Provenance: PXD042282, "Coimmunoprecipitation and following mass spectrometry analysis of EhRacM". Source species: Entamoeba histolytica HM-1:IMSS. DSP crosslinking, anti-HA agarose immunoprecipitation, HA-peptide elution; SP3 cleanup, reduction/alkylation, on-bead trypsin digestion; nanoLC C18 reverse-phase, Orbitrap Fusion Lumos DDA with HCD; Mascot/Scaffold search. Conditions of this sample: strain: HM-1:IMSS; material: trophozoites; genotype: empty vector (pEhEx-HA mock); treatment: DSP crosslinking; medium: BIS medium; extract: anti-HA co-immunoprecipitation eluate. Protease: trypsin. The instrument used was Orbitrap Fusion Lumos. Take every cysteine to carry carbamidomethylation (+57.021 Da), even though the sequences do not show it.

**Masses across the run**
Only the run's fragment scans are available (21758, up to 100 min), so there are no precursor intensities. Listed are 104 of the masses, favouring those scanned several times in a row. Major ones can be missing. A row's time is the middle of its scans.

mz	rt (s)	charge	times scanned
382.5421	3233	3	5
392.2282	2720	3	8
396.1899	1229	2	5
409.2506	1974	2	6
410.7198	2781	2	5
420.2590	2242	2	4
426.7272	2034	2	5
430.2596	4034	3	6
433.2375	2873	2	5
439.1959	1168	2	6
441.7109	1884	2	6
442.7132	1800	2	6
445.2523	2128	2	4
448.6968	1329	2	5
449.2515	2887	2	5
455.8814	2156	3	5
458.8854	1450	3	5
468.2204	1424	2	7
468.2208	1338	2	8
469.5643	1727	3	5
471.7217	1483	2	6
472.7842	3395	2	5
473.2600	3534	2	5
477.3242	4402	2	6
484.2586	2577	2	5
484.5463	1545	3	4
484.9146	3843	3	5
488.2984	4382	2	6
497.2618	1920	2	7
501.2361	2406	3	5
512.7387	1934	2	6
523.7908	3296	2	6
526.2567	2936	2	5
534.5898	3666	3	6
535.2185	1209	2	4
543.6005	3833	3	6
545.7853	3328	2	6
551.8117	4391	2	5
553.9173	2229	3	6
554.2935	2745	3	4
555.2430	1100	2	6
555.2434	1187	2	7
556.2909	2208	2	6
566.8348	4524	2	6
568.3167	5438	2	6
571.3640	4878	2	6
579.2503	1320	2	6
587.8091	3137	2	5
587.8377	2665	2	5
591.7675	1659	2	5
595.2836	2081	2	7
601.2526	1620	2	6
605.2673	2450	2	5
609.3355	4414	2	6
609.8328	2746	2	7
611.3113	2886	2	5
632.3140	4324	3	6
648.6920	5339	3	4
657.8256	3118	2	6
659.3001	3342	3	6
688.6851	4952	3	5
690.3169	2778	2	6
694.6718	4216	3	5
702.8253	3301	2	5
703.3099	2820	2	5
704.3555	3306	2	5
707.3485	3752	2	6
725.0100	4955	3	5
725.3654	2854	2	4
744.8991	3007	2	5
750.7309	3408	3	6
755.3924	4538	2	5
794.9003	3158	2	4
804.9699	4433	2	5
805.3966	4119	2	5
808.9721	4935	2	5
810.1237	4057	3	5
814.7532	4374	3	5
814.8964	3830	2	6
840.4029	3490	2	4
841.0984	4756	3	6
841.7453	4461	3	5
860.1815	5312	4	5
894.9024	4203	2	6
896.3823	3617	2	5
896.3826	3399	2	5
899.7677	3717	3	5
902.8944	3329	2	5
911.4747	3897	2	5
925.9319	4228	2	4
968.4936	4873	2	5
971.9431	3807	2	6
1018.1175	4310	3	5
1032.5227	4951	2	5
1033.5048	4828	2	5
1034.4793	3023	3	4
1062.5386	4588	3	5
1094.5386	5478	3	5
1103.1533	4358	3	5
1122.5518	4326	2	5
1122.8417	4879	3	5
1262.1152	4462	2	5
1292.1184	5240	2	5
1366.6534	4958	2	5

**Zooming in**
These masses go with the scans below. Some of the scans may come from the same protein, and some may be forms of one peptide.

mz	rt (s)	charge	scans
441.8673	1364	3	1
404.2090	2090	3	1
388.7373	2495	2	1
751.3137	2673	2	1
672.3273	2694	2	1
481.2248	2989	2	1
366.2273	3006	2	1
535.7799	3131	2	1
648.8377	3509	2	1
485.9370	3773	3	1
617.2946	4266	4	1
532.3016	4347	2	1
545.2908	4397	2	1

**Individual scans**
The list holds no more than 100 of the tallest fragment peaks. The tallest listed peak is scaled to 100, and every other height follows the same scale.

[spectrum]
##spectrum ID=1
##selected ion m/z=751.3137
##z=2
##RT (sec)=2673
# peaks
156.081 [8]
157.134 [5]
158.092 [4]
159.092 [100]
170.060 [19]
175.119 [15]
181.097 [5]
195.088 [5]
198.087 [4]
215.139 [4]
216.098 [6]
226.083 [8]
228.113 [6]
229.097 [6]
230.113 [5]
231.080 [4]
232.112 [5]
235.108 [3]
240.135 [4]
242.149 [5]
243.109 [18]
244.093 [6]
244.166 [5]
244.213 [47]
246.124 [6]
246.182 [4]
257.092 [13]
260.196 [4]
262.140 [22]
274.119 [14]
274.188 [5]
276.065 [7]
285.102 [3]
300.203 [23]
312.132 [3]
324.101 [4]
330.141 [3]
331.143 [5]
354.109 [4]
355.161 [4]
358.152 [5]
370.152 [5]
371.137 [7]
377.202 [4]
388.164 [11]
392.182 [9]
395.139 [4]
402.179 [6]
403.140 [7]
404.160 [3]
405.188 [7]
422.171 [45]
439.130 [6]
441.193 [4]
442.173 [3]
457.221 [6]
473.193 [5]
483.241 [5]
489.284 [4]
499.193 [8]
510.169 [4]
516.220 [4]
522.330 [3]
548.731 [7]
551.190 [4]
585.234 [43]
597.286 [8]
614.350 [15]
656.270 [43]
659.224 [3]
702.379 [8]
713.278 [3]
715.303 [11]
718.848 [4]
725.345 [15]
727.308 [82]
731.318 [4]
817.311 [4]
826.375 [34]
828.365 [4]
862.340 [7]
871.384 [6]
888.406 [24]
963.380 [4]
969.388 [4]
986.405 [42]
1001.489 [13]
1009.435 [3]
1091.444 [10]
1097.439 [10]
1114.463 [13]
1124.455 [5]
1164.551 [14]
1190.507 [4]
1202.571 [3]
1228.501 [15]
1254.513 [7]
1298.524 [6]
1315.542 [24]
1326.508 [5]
Marked peaks: immonium W (159.09), int AY (235.11), int VAA (242.15), int NQ (243.11), a(2) (246.12), y(2) (262.14), b(2) (274.12), int CD (276.07), int SNQ-H2O (312.13), int YC (324.10), int SNQ (330.14), int CVA (331.14), b(3)-H2O (370.15), b(3)-NH3 (371.14), b(3) (388.16), int AYC (395.14), int CVAA (402.18), int NQC (403.14), y(3)-H2O (404.16), y(3) (422.17), int YCD (439.13), b(4)-NH3 (499.19), int AYCD (510.17), b(4) (516.22), y(9)-H2O(2+) (548.73), y(4) (585.23), y(5) (656.27), b(5)-NH3 (659.22), y(6) (727.31), y(7) (826.38), y(8)-NH3 (969.39), y(8) (986.41), y(9)-NH3 (1097.44), y(9) (1114.46), y(10) (1228.50), y(11)-NH3 (1298.52), y(11) (1315.54)
Call: WSNQCVAAYCDK
Match confidence: very high
From: Uncharacterized protein (EHI_120590, C4M8X0)

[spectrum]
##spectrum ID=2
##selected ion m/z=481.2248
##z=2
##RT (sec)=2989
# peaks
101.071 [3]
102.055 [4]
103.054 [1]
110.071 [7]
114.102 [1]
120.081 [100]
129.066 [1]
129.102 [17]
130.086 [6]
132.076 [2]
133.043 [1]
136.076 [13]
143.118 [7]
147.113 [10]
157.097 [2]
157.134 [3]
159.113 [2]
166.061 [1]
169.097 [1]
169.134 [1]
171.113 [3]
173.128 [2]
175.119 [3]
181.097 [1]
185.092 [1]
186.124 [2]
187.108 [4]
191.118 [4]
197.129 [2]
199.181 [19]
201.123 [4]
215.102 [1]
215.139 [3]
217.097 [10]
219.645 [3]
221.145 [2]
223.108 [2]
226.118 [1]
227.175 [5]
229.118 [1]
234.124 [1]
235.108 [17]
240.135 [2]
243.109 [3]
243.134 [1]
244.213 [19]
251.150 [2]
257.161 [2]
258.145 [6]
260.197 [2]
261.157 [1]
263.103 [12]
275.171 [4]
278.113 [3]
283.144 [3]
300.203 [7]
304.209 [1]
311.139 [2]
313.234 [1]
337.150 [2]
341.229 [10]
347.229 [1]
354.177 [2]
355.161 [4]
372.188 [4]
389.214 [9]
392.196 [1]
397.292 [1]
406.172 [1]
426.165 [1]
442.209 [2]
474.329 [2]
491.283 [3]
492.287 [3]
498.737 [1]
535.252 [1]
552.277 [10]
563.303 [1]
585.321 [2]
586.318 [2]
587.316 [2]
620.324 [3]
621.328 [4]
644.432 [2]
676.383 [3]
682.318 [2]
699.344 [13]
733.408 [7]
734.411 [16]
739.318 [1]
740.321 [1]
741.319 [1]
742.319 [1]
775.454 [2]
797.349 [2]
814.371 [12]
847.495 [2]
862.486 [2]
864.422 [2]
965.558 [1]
Marked peaks: immonium Q (101.07), immonium F (120.08), y(1)-H2O (129.10), y(1)-NH3 (130.09), immonium Y (136.08), y(1) (147.11), a(2) (235.11), int NQ (243.11), y(2)-H2O (257.16), y(2)-NH3 (258.15), b(2) (263.10), y(2) (275.17), int YN (278.11), int FY-CO (283.14), int FY (311.14), y(3)-NH3 (372.19), y(3) (389.21), int YNQ (406.17), int DFY (426.17), y(4)-NH3 (535.25), y(4) (552.28), y(5)-NH3 (682.32), y(5) (699.34), y(6)-NH3 (797.35), y(6) (814.37)
Call: FDFYNQK
Match confidence: very high
From: Uncharacterized protein (EHI_120590, C4M8X0)
Probable co-eluting peptide: LILEGSSIK (2+, m/z 480.29): b(2) (227.18), y(2) (260.20), y(3) (347.23), y(5) (491.28), y(6) (620.32), y(7) (733.41)

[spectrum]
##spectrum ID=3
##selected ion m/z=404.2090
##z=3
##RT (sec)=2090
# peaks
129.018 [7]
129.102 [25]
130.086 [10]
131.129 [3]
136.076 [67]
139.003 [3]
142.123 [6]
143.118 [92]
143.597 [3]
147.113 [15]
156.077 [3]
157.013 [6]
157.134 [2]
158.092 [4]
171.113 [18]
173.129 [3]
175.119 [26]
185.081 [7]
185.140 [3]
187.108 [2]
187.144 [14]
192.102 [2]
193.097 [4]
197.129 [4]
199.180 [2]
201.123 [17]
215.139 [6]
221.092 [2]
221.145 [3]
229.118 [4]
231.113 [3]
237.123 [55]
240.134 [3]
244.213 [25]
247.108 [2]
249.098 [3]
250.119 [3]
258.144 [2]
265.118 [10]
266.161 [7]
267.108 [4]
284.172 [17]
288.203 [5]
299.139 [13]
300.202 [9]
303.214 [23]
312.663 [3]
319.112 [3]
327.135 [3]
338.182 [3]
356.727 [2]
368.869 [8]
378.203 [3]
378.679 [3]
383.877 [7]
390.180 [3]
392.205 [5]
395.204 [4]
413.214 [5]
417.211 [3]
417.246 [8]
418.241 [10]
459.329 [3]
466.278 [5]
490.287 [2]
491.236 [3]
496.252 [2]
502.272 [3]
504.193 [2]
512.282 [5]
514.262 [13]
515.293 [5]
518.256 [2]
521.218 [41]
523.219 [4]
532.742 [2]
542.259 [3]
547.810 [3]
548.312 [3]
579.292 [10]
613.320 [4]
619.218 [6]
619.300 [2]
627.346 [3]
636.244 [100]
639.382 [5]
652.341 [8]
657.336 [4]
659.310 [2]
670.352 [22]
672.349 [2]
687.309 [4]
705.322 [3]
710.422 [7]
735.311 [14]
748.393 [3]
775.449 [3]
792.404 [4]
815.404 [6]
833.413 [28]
Marked peaks: y(1)-H2O (129.10), y(1)-NH3 (130.09), immonium Y (136.08), y(1) (147.11), a(2) (187.14), b(2)-H2O (197.13), b(2) (215.14), int GTV-H2O (240.13), int GTV (258.14), y(2)-H2O (266.16), y(2) (284.17), b(3) (378.20), y(3)-H2O (395.20), y(3) (413.21), y(7)(2+) (417.21), y(4) (512.28), y(6)-H2O (652.34), y(6) (670.35), y(7)-H2O (815.40), y(7) (833.41)
Call: ITYYGTVEHK
Match confidence: very high
From: Uncharacterized protein (EHI_120590, C4M8X0)

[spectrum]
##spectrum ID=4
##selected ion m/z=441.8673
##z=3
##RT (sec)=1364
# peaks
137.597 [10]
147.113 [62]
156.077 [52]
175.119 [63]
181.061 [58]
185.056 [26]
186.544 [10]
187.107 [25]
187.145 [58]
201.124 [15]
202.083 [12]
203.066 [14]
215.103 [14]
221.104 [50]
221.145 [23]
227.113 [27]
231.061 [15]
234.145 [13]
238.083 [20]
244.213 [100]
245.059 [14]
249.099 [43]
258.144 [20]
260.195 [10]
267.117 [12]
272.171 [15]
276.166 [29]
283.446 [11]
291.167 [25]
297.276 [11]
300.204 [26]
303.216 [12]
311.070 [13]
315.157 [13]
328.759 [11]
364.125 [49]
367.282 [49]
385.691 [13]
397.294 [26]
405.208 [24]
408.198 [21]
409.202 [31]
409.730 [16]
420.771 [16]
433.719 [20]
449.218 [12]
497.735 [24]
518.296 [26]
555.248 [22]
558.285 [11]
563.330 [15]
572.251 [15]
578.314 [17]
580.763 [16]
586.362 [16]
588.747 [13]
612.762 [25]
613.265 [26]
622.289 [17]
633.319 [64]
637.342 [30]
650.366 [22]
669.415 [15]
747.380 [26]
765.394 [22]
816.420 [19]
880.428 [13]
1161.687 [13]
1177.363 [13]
Marked peaks: y(1) (175.12), a(2) (187.11), b(2) (215.10), y(2) (303.22), y(8)(2+) (497.74), y(9)(2+) (555.25), y(4) (563.33), y(10)-CH4SO(2+) (580.76), y(10)(2+) (612.76), y(10)(2+) isotope (613.27), y(5) (650.37), y(6)-H2O (747.38), y(6) (765.39), y(7)-CH4SO (816.42), y(7) (880.43)
Call: VDDNDDSLM[Oxidation]KR
Match confidence: very high
From: UMP-CMP kinase, putative (EHI_143580, A0A8U0WPT6)

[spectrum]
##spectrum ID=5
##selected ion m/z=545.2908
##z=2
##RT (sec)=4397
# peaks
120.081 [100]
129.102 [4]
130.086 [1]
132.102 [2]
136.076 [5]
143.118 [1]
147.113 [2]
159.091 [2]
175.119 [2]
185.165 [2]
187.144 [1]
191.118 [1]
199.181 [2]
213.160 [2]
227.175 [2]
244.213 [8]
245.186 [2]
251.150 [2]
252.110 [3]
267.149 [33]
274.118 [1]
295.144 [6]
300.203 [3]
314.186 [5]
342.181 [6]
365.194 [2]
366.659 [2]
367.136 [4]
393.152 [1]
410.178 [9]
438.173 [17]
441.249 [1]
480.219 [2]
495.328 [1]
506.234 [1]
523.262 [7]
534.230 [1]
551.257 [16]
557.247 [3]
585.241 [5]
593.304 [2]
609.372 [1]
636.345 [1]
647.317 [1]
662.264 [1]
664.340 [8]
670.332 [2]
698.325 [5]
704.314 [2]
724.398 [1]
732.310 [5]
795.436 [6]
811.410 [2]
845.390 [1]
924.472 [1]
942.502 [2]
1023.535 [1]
Marked peaks: immonium F (120.08), y(1) (132.10), y(2)-H2O (227.18), y(2) (245.19), int HI (251.15), int NH (252.11), a(2) (267.15), b(2) (295.14), int NHI (365.19), b(6)(2+) (366.66), int DNH (367.14), int ADNH (438.17), int DNHI (480.22), y(4) (495.33), y(5) (609.37), a(6) (704.31), y(6) (724.40), b(6) (732.31), y(7) (795.44), b(7) (845.39), y(8) (942.50)
Call: FFADNHILL
Match confidence: very high
From: UMP-CMP kinase, putative (EHI_143580, A0A8U0WPT6)

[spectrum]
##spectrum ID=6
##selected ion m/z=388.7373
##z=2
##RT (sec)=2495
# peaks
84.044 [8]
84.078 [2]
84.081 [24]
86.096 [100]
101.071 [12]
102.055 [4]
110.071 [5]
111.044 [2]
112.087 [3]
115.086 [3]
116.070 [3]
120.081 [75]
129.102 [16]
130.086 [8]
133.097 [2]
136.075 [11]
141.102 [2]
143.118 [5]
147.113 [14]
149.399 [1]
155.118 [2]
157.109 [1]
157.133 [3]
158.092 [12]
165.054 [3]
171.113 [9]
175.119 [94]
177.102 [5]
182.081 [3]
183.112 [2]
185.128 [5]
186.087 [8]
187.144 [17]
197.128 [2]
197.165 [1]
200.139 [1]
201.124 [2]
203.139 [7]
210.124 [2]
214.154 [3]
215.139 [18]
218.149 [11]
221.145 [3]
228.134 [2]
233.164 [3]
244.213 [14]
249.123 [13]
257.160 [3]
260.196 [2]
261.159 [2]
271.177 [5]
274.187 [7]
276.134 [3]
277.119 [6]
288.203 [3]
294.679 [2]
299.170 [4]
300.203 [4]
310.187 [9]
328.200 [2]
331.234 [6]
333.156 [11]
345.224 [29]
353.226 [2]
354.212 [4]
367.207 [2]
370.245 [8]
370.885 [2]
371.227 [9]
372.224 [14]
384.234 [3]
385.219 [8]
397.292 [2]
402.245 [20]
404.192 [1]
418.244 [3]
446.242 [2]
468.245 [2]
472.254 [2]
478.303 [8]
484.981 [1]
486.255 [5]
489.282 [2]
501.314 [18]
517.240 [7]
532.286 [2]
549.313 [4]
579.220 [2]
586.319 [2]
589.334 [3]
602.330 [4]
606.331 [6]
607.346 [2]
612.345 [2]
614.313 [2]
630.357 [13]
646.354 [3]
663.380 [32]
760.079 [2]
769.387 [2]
Marked peaks: immonium Q-NH3 (84.04), immonium K-NH3 (84.08), immonium L/I (86.10), immonium Q (101.07), immonium F (120.08), y(1)-H2O (129.10), y(1)-NH3 (130.09), a(2) (143.12), y(1) (147.11), b(2) (171.11), y(2)-H2O (200.14), y(2)-NH3 (201.12), y(2) (218.15), a(3) (271.18), b(3) (299.17), y(3) (331.23), int GQF (333.16), a(4) (418.24), b(4) (446.24), y(4) (478.30), y(5)-NH3 (589.33), b(6)-H2O (612.35), b(6) (630.36), y(6)-NH3 (646.35), y(6) (663.38)
Call: LGQFIAK
Match confidence: very high
From: Uncharacterized protein (EHI_120590, C4M8X0)
Probable co-eluting peptide: KLDEAGFQVR (3+, m/z 388.21): y(1) (175.12), y(2) (274.19), y(3) (402.25), b(4) (486.26), y(4) (549.31), y(5) (606.33), b(6) (614.31)

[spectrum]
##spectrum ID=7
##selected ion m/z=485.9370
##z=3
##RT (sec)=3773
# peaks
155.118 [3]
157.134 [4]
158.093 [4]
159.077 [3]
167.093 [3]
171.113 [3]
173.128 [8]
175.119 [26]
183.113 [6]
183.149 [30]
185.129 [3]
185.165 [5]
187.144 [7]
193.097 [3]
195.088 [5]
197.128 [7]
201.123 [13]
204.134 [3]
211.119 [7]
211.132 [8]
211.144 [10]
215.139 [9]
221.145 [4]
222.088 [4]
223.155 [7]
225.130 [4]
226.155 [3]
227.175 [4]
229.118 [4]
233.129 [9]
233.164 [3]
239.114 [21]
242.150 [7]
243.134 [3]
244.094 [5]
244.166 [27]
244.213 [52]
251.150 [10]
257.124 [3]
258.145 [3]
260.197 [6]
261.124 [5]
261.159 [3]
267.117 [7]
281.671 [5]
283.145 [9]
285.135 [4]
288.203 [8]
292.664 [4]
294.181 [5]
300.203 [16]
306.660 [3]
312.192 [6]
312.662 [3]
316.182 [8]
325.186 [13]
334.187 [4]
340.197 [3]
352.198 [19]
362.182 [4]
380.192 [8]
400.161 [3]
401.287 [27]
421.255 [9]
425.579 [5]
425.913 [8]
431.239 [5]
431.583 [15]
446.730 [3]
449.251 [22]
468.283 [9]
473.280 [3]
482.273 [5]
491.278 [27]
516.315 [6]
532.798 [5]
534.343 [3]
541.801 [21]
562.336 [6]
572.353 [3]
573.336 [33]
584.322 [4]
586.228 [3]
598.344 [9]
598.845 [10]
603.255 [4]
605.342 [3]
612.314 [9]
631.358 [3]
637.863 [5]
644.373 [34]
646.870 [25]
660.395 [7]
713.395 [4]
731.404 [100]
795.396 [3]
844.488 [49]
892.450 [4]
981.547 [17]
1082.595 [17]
Marked peaks: y(1)-NH3 (158.09), int SA (159.08), int LS-CO (173.13), y(1) (175.12), int LS-H2O (183.11), int PI-CO (183.15), int IT-CO (187.14), int IT-H2O (197.13), int LS (201.12), int TH-CO (211.12), int PI (211.14), int IT (215.14), int HL-CO (223.16), int LL (227.18), int DL (229.12), a(2) (233.13), int TH (239.11), int AGD (244.09), int HL (251.15), b(2) (261.12), y(2) (288.20), int PIT-H2O (294.18), b(5)(2+) (306.66), int PIT (312.19), int ITH-H2O (334.19), int ITH (352.20), y(3) (401.29), y(12)(3+) (431.58), int PITH (449.25), y(9)-H2O(2+) (482.27), y(9)(2+) (491.28), y(4) (516.32), y(10)-H2O(2+) (532.80), y(10)(2+) (541.80), int PITHL (562.34), y(5) (573.34), a(5) (584.32), y(11)(2+) (598.34), y(11)(2+) isotope (598.85), b(5) (612.31), y(12)-H2O(2+) (637.86), y(6) (644.37), y(12)(2+) (646.87), y(7)-H2O (713.40), y(7) (731.40), y(8) (844.49), y(9) (981.55), y(10) (1082.60)
Call: YPITHLSAGDLLR
Match confidence: very high
From: UMP-CMP kinase, putative (EHI_143580, A0A8U0WPT6)

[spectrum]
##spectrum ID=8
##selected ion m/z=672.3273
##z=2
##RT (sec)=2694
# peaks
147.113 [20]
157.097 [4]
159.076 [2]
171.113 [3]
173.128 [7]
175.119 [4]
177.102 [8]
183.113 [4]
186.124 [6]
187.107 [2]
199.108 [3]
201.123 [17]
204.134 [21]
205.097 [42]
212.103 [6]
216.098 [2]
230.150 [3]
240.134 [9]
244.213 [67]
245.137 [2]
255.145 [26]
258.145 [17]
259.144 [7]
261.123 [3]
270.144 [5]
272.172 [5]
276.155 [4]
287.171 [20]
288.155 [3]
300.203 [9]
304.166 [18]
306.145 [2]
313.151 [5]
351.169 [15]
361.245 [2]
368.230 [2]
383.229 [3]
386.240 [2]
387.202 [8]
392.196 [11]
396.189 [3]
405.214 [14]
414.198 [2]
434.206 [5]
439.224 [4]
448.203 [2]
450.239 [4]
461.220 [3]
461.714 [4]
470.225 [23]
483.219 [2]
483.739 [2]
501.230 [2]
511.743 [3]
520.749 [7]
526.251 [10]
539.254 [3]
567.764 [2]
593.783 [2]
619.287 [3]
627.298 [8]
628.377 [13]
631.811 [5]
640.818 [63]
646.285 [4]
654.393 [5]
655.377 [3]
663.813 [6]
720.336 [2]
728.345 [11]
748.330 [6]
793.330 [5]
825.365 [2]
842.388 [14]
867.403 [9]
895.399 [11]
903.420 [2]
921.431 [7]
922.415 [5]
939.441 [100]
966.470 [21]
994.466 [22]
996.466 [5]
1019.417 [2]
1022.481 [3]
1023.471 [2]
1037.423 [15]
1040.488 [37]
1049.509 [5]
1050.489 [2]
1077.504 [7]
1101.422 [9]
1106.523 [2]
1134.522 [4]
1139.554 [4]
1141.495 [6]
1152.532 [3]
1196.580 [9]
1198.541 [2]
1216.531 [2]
Marked peaks: y(1) (147.11), int GV (157.10), int TP-CO (171.11), int VT-CO (173.13), a(2) (177.10), int VT-H2O (183.11), int TP (199.11), int VT (201.12), b(2) (205.10), int PN (212.10), int NT (216.10), y(2)-H2O (258.15), y(2) (276.16), b(3) (304.17), int TPN (313.15), b(4)-H2O (387.20), b(4) (405.21), int TPNT (414.20), y(8)-H2O(2+) (461.22), y(8)-NH3(2+) (461.71), y(8)(2+) (470.23), int PNTTS (501.23), y(9)-H2O(2+) (511.74), y(9)(2+) (520.75), y(4) (526.25), y(5) (627.30), prec-NH3(2+) (663.81), y(6) (728.35), y(7)-NH3 (825.37), y(7) (842.39), y(8)-H2O (921.43), y(8)-NH3 (922.42), y(8) (939.44), y(9)-H2O (1022.48), y(9)-NH3 (1023.47), y(9) (1040.49), b(10)-H2O (1050.49), y(10) (1139.55), y(11) (1196.58)
Call: FGVTPNTTSYEK
Match confidence: very high
From: Eukaryotic translation initiation factor 4E, putative (EHI_013220, C4LX88)

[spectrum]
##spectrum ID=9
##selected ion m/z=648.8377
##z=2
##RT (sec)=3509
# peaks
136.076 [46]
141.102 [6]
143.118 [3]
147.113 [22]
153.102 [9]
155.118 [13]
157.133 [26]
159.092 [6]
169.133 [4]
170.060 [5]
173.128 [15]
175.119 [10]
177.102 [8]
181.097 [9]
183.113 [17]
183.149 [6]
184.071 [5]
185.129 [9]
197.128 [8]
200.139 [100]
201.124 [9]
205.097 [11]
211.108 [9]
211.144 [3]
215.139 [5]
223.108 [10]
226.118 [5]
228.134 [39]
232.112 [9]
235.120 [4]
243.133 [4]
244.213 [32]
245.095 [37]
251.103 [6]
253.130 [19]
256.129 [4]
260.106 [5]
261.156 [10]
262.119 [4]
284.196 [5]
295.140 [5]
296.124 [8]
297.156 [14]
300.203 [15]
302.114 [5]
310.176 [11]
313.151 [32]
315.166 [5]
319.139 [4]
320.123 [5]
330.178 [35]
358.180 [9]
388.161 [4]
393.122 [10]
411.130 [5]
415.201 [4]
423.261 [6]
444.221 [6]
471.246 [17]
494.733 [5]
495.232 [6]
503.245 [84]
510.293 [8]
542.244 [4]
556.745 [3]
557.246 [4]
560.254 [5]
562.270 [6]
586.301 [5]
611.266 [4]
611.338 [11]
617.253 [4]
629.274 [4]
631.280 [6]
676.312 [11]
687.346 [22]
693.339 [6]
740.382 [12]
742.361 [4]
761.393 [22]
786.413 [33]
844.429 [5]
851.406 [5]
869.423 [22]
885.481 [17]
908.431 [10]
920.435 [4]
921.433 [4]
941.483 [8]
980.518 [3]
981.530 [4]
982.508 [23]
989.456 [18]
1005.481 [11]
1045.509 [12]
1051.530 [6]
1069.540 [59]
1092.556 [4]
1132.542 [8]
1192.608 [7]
Marked peaks: immonium Y (136.08), y(1) (147.11), a(2) (200.14), b(2)-NH3 (211.11), b(2) (228.13), b(3)-H2O (297.16), y(2) (310.18), b(3) (315.17), y(3) (423.26), y(4) (510.29), y(5) (611.34), y(6) (740.38), y(7)-H2O (851.41), y(7) (869.42), y(8) (982.51), y(9)-H2O (1051.53), y(9) (1069.54), b(10)-H2O (1132.54)
Call: NLSLEETSLYK
Match confidence: very high
From: Uncharacterized protein (EHI_120590, C4M8X0)

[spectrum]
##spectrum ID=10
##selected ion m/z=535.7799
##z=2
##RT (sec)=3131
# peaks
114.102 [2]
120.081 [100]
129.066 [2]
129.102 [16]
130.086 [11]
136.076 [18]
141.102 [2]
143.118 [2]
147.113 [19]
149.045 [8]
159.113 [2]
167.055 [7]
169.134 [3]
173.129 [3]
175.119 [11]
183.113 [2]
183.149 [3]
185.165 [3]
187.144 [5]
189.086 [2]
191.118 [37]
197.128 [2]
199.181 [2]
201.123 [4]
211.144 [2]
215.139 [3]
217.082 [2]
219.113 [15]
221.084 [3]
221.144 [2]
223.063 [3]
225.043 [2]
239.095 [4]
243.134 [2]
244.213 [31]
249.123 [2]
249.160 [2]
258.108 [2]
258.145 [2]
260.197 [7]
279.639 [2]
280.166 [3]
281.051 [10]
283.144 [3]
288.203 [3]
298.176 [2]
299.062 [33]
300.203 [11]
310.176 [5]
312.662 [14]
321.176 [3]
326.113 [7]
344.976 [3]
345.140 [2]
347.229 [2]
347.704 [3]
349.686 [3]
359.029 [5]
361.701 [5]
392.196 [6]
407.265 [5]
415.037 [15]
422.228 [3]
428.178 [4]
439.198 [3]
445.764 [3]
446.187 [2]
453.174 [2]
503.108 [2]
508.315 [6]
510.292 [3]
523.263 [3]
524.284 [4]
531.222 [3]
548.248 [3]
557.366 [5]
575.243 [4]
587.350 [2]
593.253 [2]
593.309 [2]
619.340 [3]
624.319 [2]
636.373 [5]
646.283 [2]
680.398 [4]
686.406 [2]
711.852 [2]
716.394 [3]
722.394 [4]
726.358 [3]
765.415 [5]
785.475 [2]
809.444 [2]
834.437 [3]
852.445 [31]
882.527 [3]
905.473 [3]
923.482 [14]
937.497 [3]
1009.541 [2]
Marked peaks: immonium F (120.08), y(1)-H2O (129.10), y(1)-NH3 (130.09), y(1) (147.11), int SE-CO (189.09), a(2) (191.12), int SE (217.08), b(2) (219.11), int TF (249.12), int EQ (258.11), y(2) (260.20), y(5)-NH3(2+) (310.18), int SEQ (345.14), y(3) (407.27), int SEQT (446.19), y(4) (508.32), y(5)-NH3 (619.34), y(5) (636.37), b(6)-H2O (646.28), y(6) (765.42), y(7)-H2O (834.44), y(7) (852.45), y(8)-H2O (905.47), y(8) (923.48)
Call: FASEQTFLK
Match confidence: very high
From: Uncharacterized protein (EHI_120590, C4M8X0)

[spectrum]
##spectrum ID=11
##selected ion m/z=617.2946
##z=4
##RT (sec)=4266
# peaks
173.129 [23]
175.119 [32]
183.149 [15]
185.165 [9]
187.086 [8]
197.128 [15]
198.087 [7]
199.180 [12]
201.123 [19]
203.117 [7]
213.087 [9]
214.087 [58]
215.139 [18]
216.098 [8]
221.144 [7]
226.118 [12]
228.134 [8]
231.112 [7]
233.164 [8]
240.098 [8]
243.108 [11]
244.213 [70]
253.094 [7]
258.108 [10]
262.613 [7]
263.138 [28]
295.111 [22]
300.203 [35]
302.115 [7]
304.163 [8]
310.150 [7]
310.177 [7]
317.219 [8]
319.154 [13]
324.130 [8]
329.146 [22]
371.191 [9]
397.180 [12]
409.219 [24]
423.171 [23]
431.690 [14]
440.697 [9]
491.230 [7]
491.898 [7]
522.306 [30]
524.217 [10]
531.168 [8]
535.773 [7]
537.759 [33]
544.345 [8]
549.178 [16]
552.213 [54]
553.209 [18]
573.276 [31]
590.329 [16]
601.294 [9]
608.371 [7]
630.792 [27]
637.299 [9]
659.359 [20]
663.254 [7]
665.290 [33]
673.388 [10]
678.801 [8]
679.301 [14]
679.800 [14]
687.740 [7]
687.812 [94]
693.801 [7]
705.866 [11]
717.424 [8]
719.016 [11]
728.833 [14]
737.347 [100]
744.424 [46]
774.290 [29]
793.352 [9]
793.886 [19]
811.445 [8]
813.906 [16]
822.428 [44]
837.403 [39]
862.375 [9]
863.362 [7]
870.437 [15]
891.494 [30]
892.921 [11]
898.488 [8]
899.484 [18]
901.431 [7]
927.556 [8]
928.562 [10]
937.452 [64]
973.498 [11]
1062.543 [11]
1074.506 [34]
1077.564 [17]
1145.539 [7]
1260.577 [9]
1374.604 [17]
Marked peaks: int SI-CO (173.13), y(1) (175.12), int QS-H2O (198.09), int SI (201.12), int QS (216.10), b(2)-CH4SO (231.11), int QE-H2O (240.10), int HD (253.09), int QE (258.11), b(2) (295.11), int DAH (324.13), int VND (329.15), int QEI (371.19), y(3) (409.22), b(3) (423.17), y(12)(3+) (491.90), y(4) (522.31), a(4) (524.22), y(8)(2+) (537.76), b(4) (552.21), y(9)(2+) (573.28), y(15)(3+) (601.29), y(10)(2+) (630.79), a(5) (637.30), y(5) (659.36), b(5) (665.29), y(11)-H2O(2+) (678.80), y(11)-NH3(2+) (679.30), y(11)-NH3(2+) isotope (679.80), y(11)(2+) (687.81), y(12)-NH3(2+) (728.83), y(12)(2+) (737.35), b(6) (793.35), y(13)(2+) (793.89), y(6) (822.43), y(14)(2+) (837.40), b(7)-H2O (862.38), b(7)-NH3 (863.36), y(15)-NH3(2+) (892.92), y(15)(2+) (901.43), y(7) (937.45), y(8) (1074.51), y(9) (1145.54), y(10) (1260.58), y(11) (1374.60)
Call: FM[Oxidation]QEIQSIVNDAHDYHLSFR
Match confidence: very high
From: Uncharacterized protein (EHI_120590, C4M8X0)
Probable co-eluting peptide: CPGM[Oxidation]SPQWFAEQVGIK (3+, m/z 617.62): y(3) (317.22), y(5) (544.35), b(5) (549.18), y(6) (673.39), y(7) (744.42), b(7) (774.29), y(8) (891.49)

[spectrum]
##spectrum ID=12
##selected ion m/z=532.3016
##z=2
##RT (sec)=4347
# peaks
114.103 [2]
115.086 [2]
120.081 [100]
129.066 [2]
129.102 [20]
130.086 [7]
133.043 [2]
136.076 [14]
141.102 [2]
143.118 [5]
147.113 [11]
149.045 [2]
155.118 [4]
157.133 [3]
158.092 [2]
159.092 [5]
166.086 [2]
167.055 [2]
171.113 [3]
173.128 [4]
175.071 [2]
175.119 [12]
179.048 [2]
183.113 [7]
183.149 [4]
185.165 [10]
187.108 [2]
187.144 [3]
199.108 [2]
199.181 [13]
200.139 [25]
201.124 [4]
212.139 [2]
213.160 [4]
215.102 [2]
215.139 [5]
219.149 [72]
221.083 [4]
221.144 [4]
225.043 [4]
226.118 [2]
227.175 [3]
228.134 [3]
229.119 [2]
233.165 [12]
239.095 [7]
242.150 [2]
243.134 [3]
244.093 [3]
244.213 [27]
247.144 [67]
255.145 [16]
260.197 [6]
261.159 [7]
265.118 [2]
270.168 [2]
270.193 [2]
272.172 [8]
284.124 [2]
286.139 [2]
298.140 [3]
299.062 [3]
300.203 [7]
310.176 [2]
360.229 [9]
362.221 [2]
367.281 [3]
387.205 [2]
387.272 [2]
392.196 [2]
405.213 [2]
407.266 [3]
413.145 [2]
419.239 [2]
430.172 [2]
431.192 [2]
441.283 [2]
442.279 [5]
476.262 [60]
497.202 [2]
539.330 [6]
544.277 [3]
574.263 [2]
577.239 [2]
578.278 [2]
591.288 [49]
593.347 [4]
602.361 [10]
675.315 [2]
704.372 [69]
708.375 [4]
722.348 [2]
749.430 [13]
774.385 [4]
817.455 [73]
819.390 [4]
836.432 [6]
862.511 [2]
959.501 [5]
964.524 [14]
Marked peaks: immonium F (120.08), y(1)-NH3 (158.09), y(1) (175.12), int II-CO (199.18), int ID-CO (201.12), a(2) (219.15), int II (227.18), int ID (229.12), int FI-CO (233.17), b(2) (247.14), y(2)-NH3 (255.15), int FI (261.16), y(2) (272.17), int IDG (286.14), b(3) (360.23), y(3) (419.24), y(4) (476.26), y(5)-NH3 (574.26), y(5) (591.29), y(6) (704.37), y(7) (817.46), y(8) (964.52)
Call: VFIIDGFPR
Match confidence: moderate
Other candidates: VFLIDGFPR (very low)
Leucine and isoleucine cannot be told apart here.
From: UMP-CMP kinase, putative (EHI_143580, A0A8U0WPT6)

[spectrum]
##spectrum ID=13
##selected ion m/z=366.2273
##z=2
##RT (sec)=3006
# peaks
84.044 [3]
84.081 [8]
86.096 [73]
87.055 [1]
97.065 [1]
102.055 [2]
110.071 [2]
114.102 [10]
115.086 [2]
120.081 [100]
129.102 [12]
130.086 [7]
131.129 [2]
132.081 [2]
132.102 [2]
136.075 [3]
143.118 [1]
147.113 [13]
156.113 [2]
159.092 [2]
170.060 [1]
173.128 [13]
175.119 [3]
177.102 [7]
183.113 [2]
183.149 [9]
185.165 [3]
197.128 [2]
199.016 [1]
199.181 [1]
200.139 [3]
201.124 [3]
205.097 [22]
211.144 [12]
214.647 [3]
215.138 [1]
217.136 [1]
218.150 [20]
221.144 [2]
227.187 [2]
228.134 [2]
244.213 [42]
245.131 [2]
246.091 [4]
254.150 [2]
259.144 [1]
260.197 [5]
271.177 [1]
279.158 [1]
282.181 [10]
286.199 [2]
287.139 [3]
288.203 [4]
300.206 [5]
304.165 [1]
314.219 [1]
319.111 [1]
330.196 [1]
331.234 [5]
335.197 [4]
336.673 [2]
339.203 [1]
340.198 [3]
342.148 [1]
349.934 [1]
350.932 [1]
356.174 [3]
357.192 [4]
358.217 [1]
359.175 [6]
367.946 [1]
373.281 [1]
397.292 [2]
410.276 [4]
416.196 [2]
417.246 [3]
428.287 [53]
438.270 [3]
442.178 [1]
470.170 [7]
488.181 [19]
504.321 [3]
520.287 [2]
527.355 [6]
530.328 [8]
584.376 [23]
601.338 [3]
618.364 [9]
Marked peaks: immonium K-NH3 (84.08), immonium L/I (86.10), immonium F (120.08), y(1)-H2O (129.10), y(1)-NH3 (130.09), y(1) (147.11), a(2) (177.10), int PL-CO (183.15), int VP (197.13), y(2)-H2O (200.14), y(2)-NH3 (201.12), b(2) (205.10), int PL (211.14), y(4)(2+) (214.65), y(2) (218.15), int GVP (254.15), int PLA (282.18), b(3) (304.17), y(3) (331.23), y(4)-H2O (410.28), y(4) (428.29), y(5) (527.36), y(6) (584.38)
Call: FGVPLAK
Match confidence: very high
From: Eukaryotic translation initiation factor 4E, putative (EHI_013220, C4LX88)

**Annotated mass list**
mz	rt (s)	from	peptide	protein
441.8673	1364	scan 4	VDDNDDSLM[Oxidation]KR	UMP-CMP kinase, putative (A0A8U0WPT6)
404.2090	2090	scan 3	ITYYGTVEHK	Uncharacterized protein (C4M8X0)
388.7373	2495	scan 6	LGQFIAK	Uncharacterized protein (C4M8X0)
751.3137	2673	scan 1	WSNQCVAAYCDK	Uncharacterized protein (C4M8X0)
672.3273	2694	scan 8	FGVTPNTTSYEK	Eukaryotic translation initiation factor 4E, putative (C4LX88)
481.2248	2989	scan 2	FDFYNQK	Uncharacterized protein (C4M8X0)
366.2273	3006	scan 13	FGVPLAK	Eukaryotic translation initiation factor 4E, putative (C4LX88)
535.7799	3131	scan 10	FASEQTFLK	Uncharacterized protein (C4M8X0)
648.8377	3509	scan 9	NLSLEETSLYK	Uncharacterized protein (C4M8X0)
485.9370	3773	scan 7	YPITHLSAGDLLR	UMP-CMP kinase, putative (A0A8U0WPT6)
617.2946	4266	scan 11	FM[Oxidation]QEIQSIVNDAHDYHLSFR	Uncharacterized protein (C4M8X0)
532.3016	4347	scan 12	VFIIDGFPR (I or L uncertain)	UMP-CMP kinase, putative (A0A8U0WPT6)
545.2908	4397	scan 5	FFADNHILL	UMP-CMP kinase, putative (A0A8U0WPT6)

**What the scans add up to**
- Scans 1, 2, 3, 6, 9, 10 and 11: 7 peptides of Uncharacterized protein (EHI_120590, C4M8X0). These scans cover residues 87-117, 188-196, 424-433, 572-578, 625-636 and 640-646 of its 765 residues.
- Scans 4, 5, 7 and 12: 4 peptides of UMP-CMP kinase, putative (EHI_143580, A0A8U0WPT6). These scans cover residues 30-42, 86-94, 140-150 and 194-202 of its 202 residues.
- Scans 8 and 13: 2 peptides of Eukaryotic translation initiation factor 4E, putative (EHI_013220, C4LX88). These scans cover residues 76-87 and 93-99 of its 178 residues.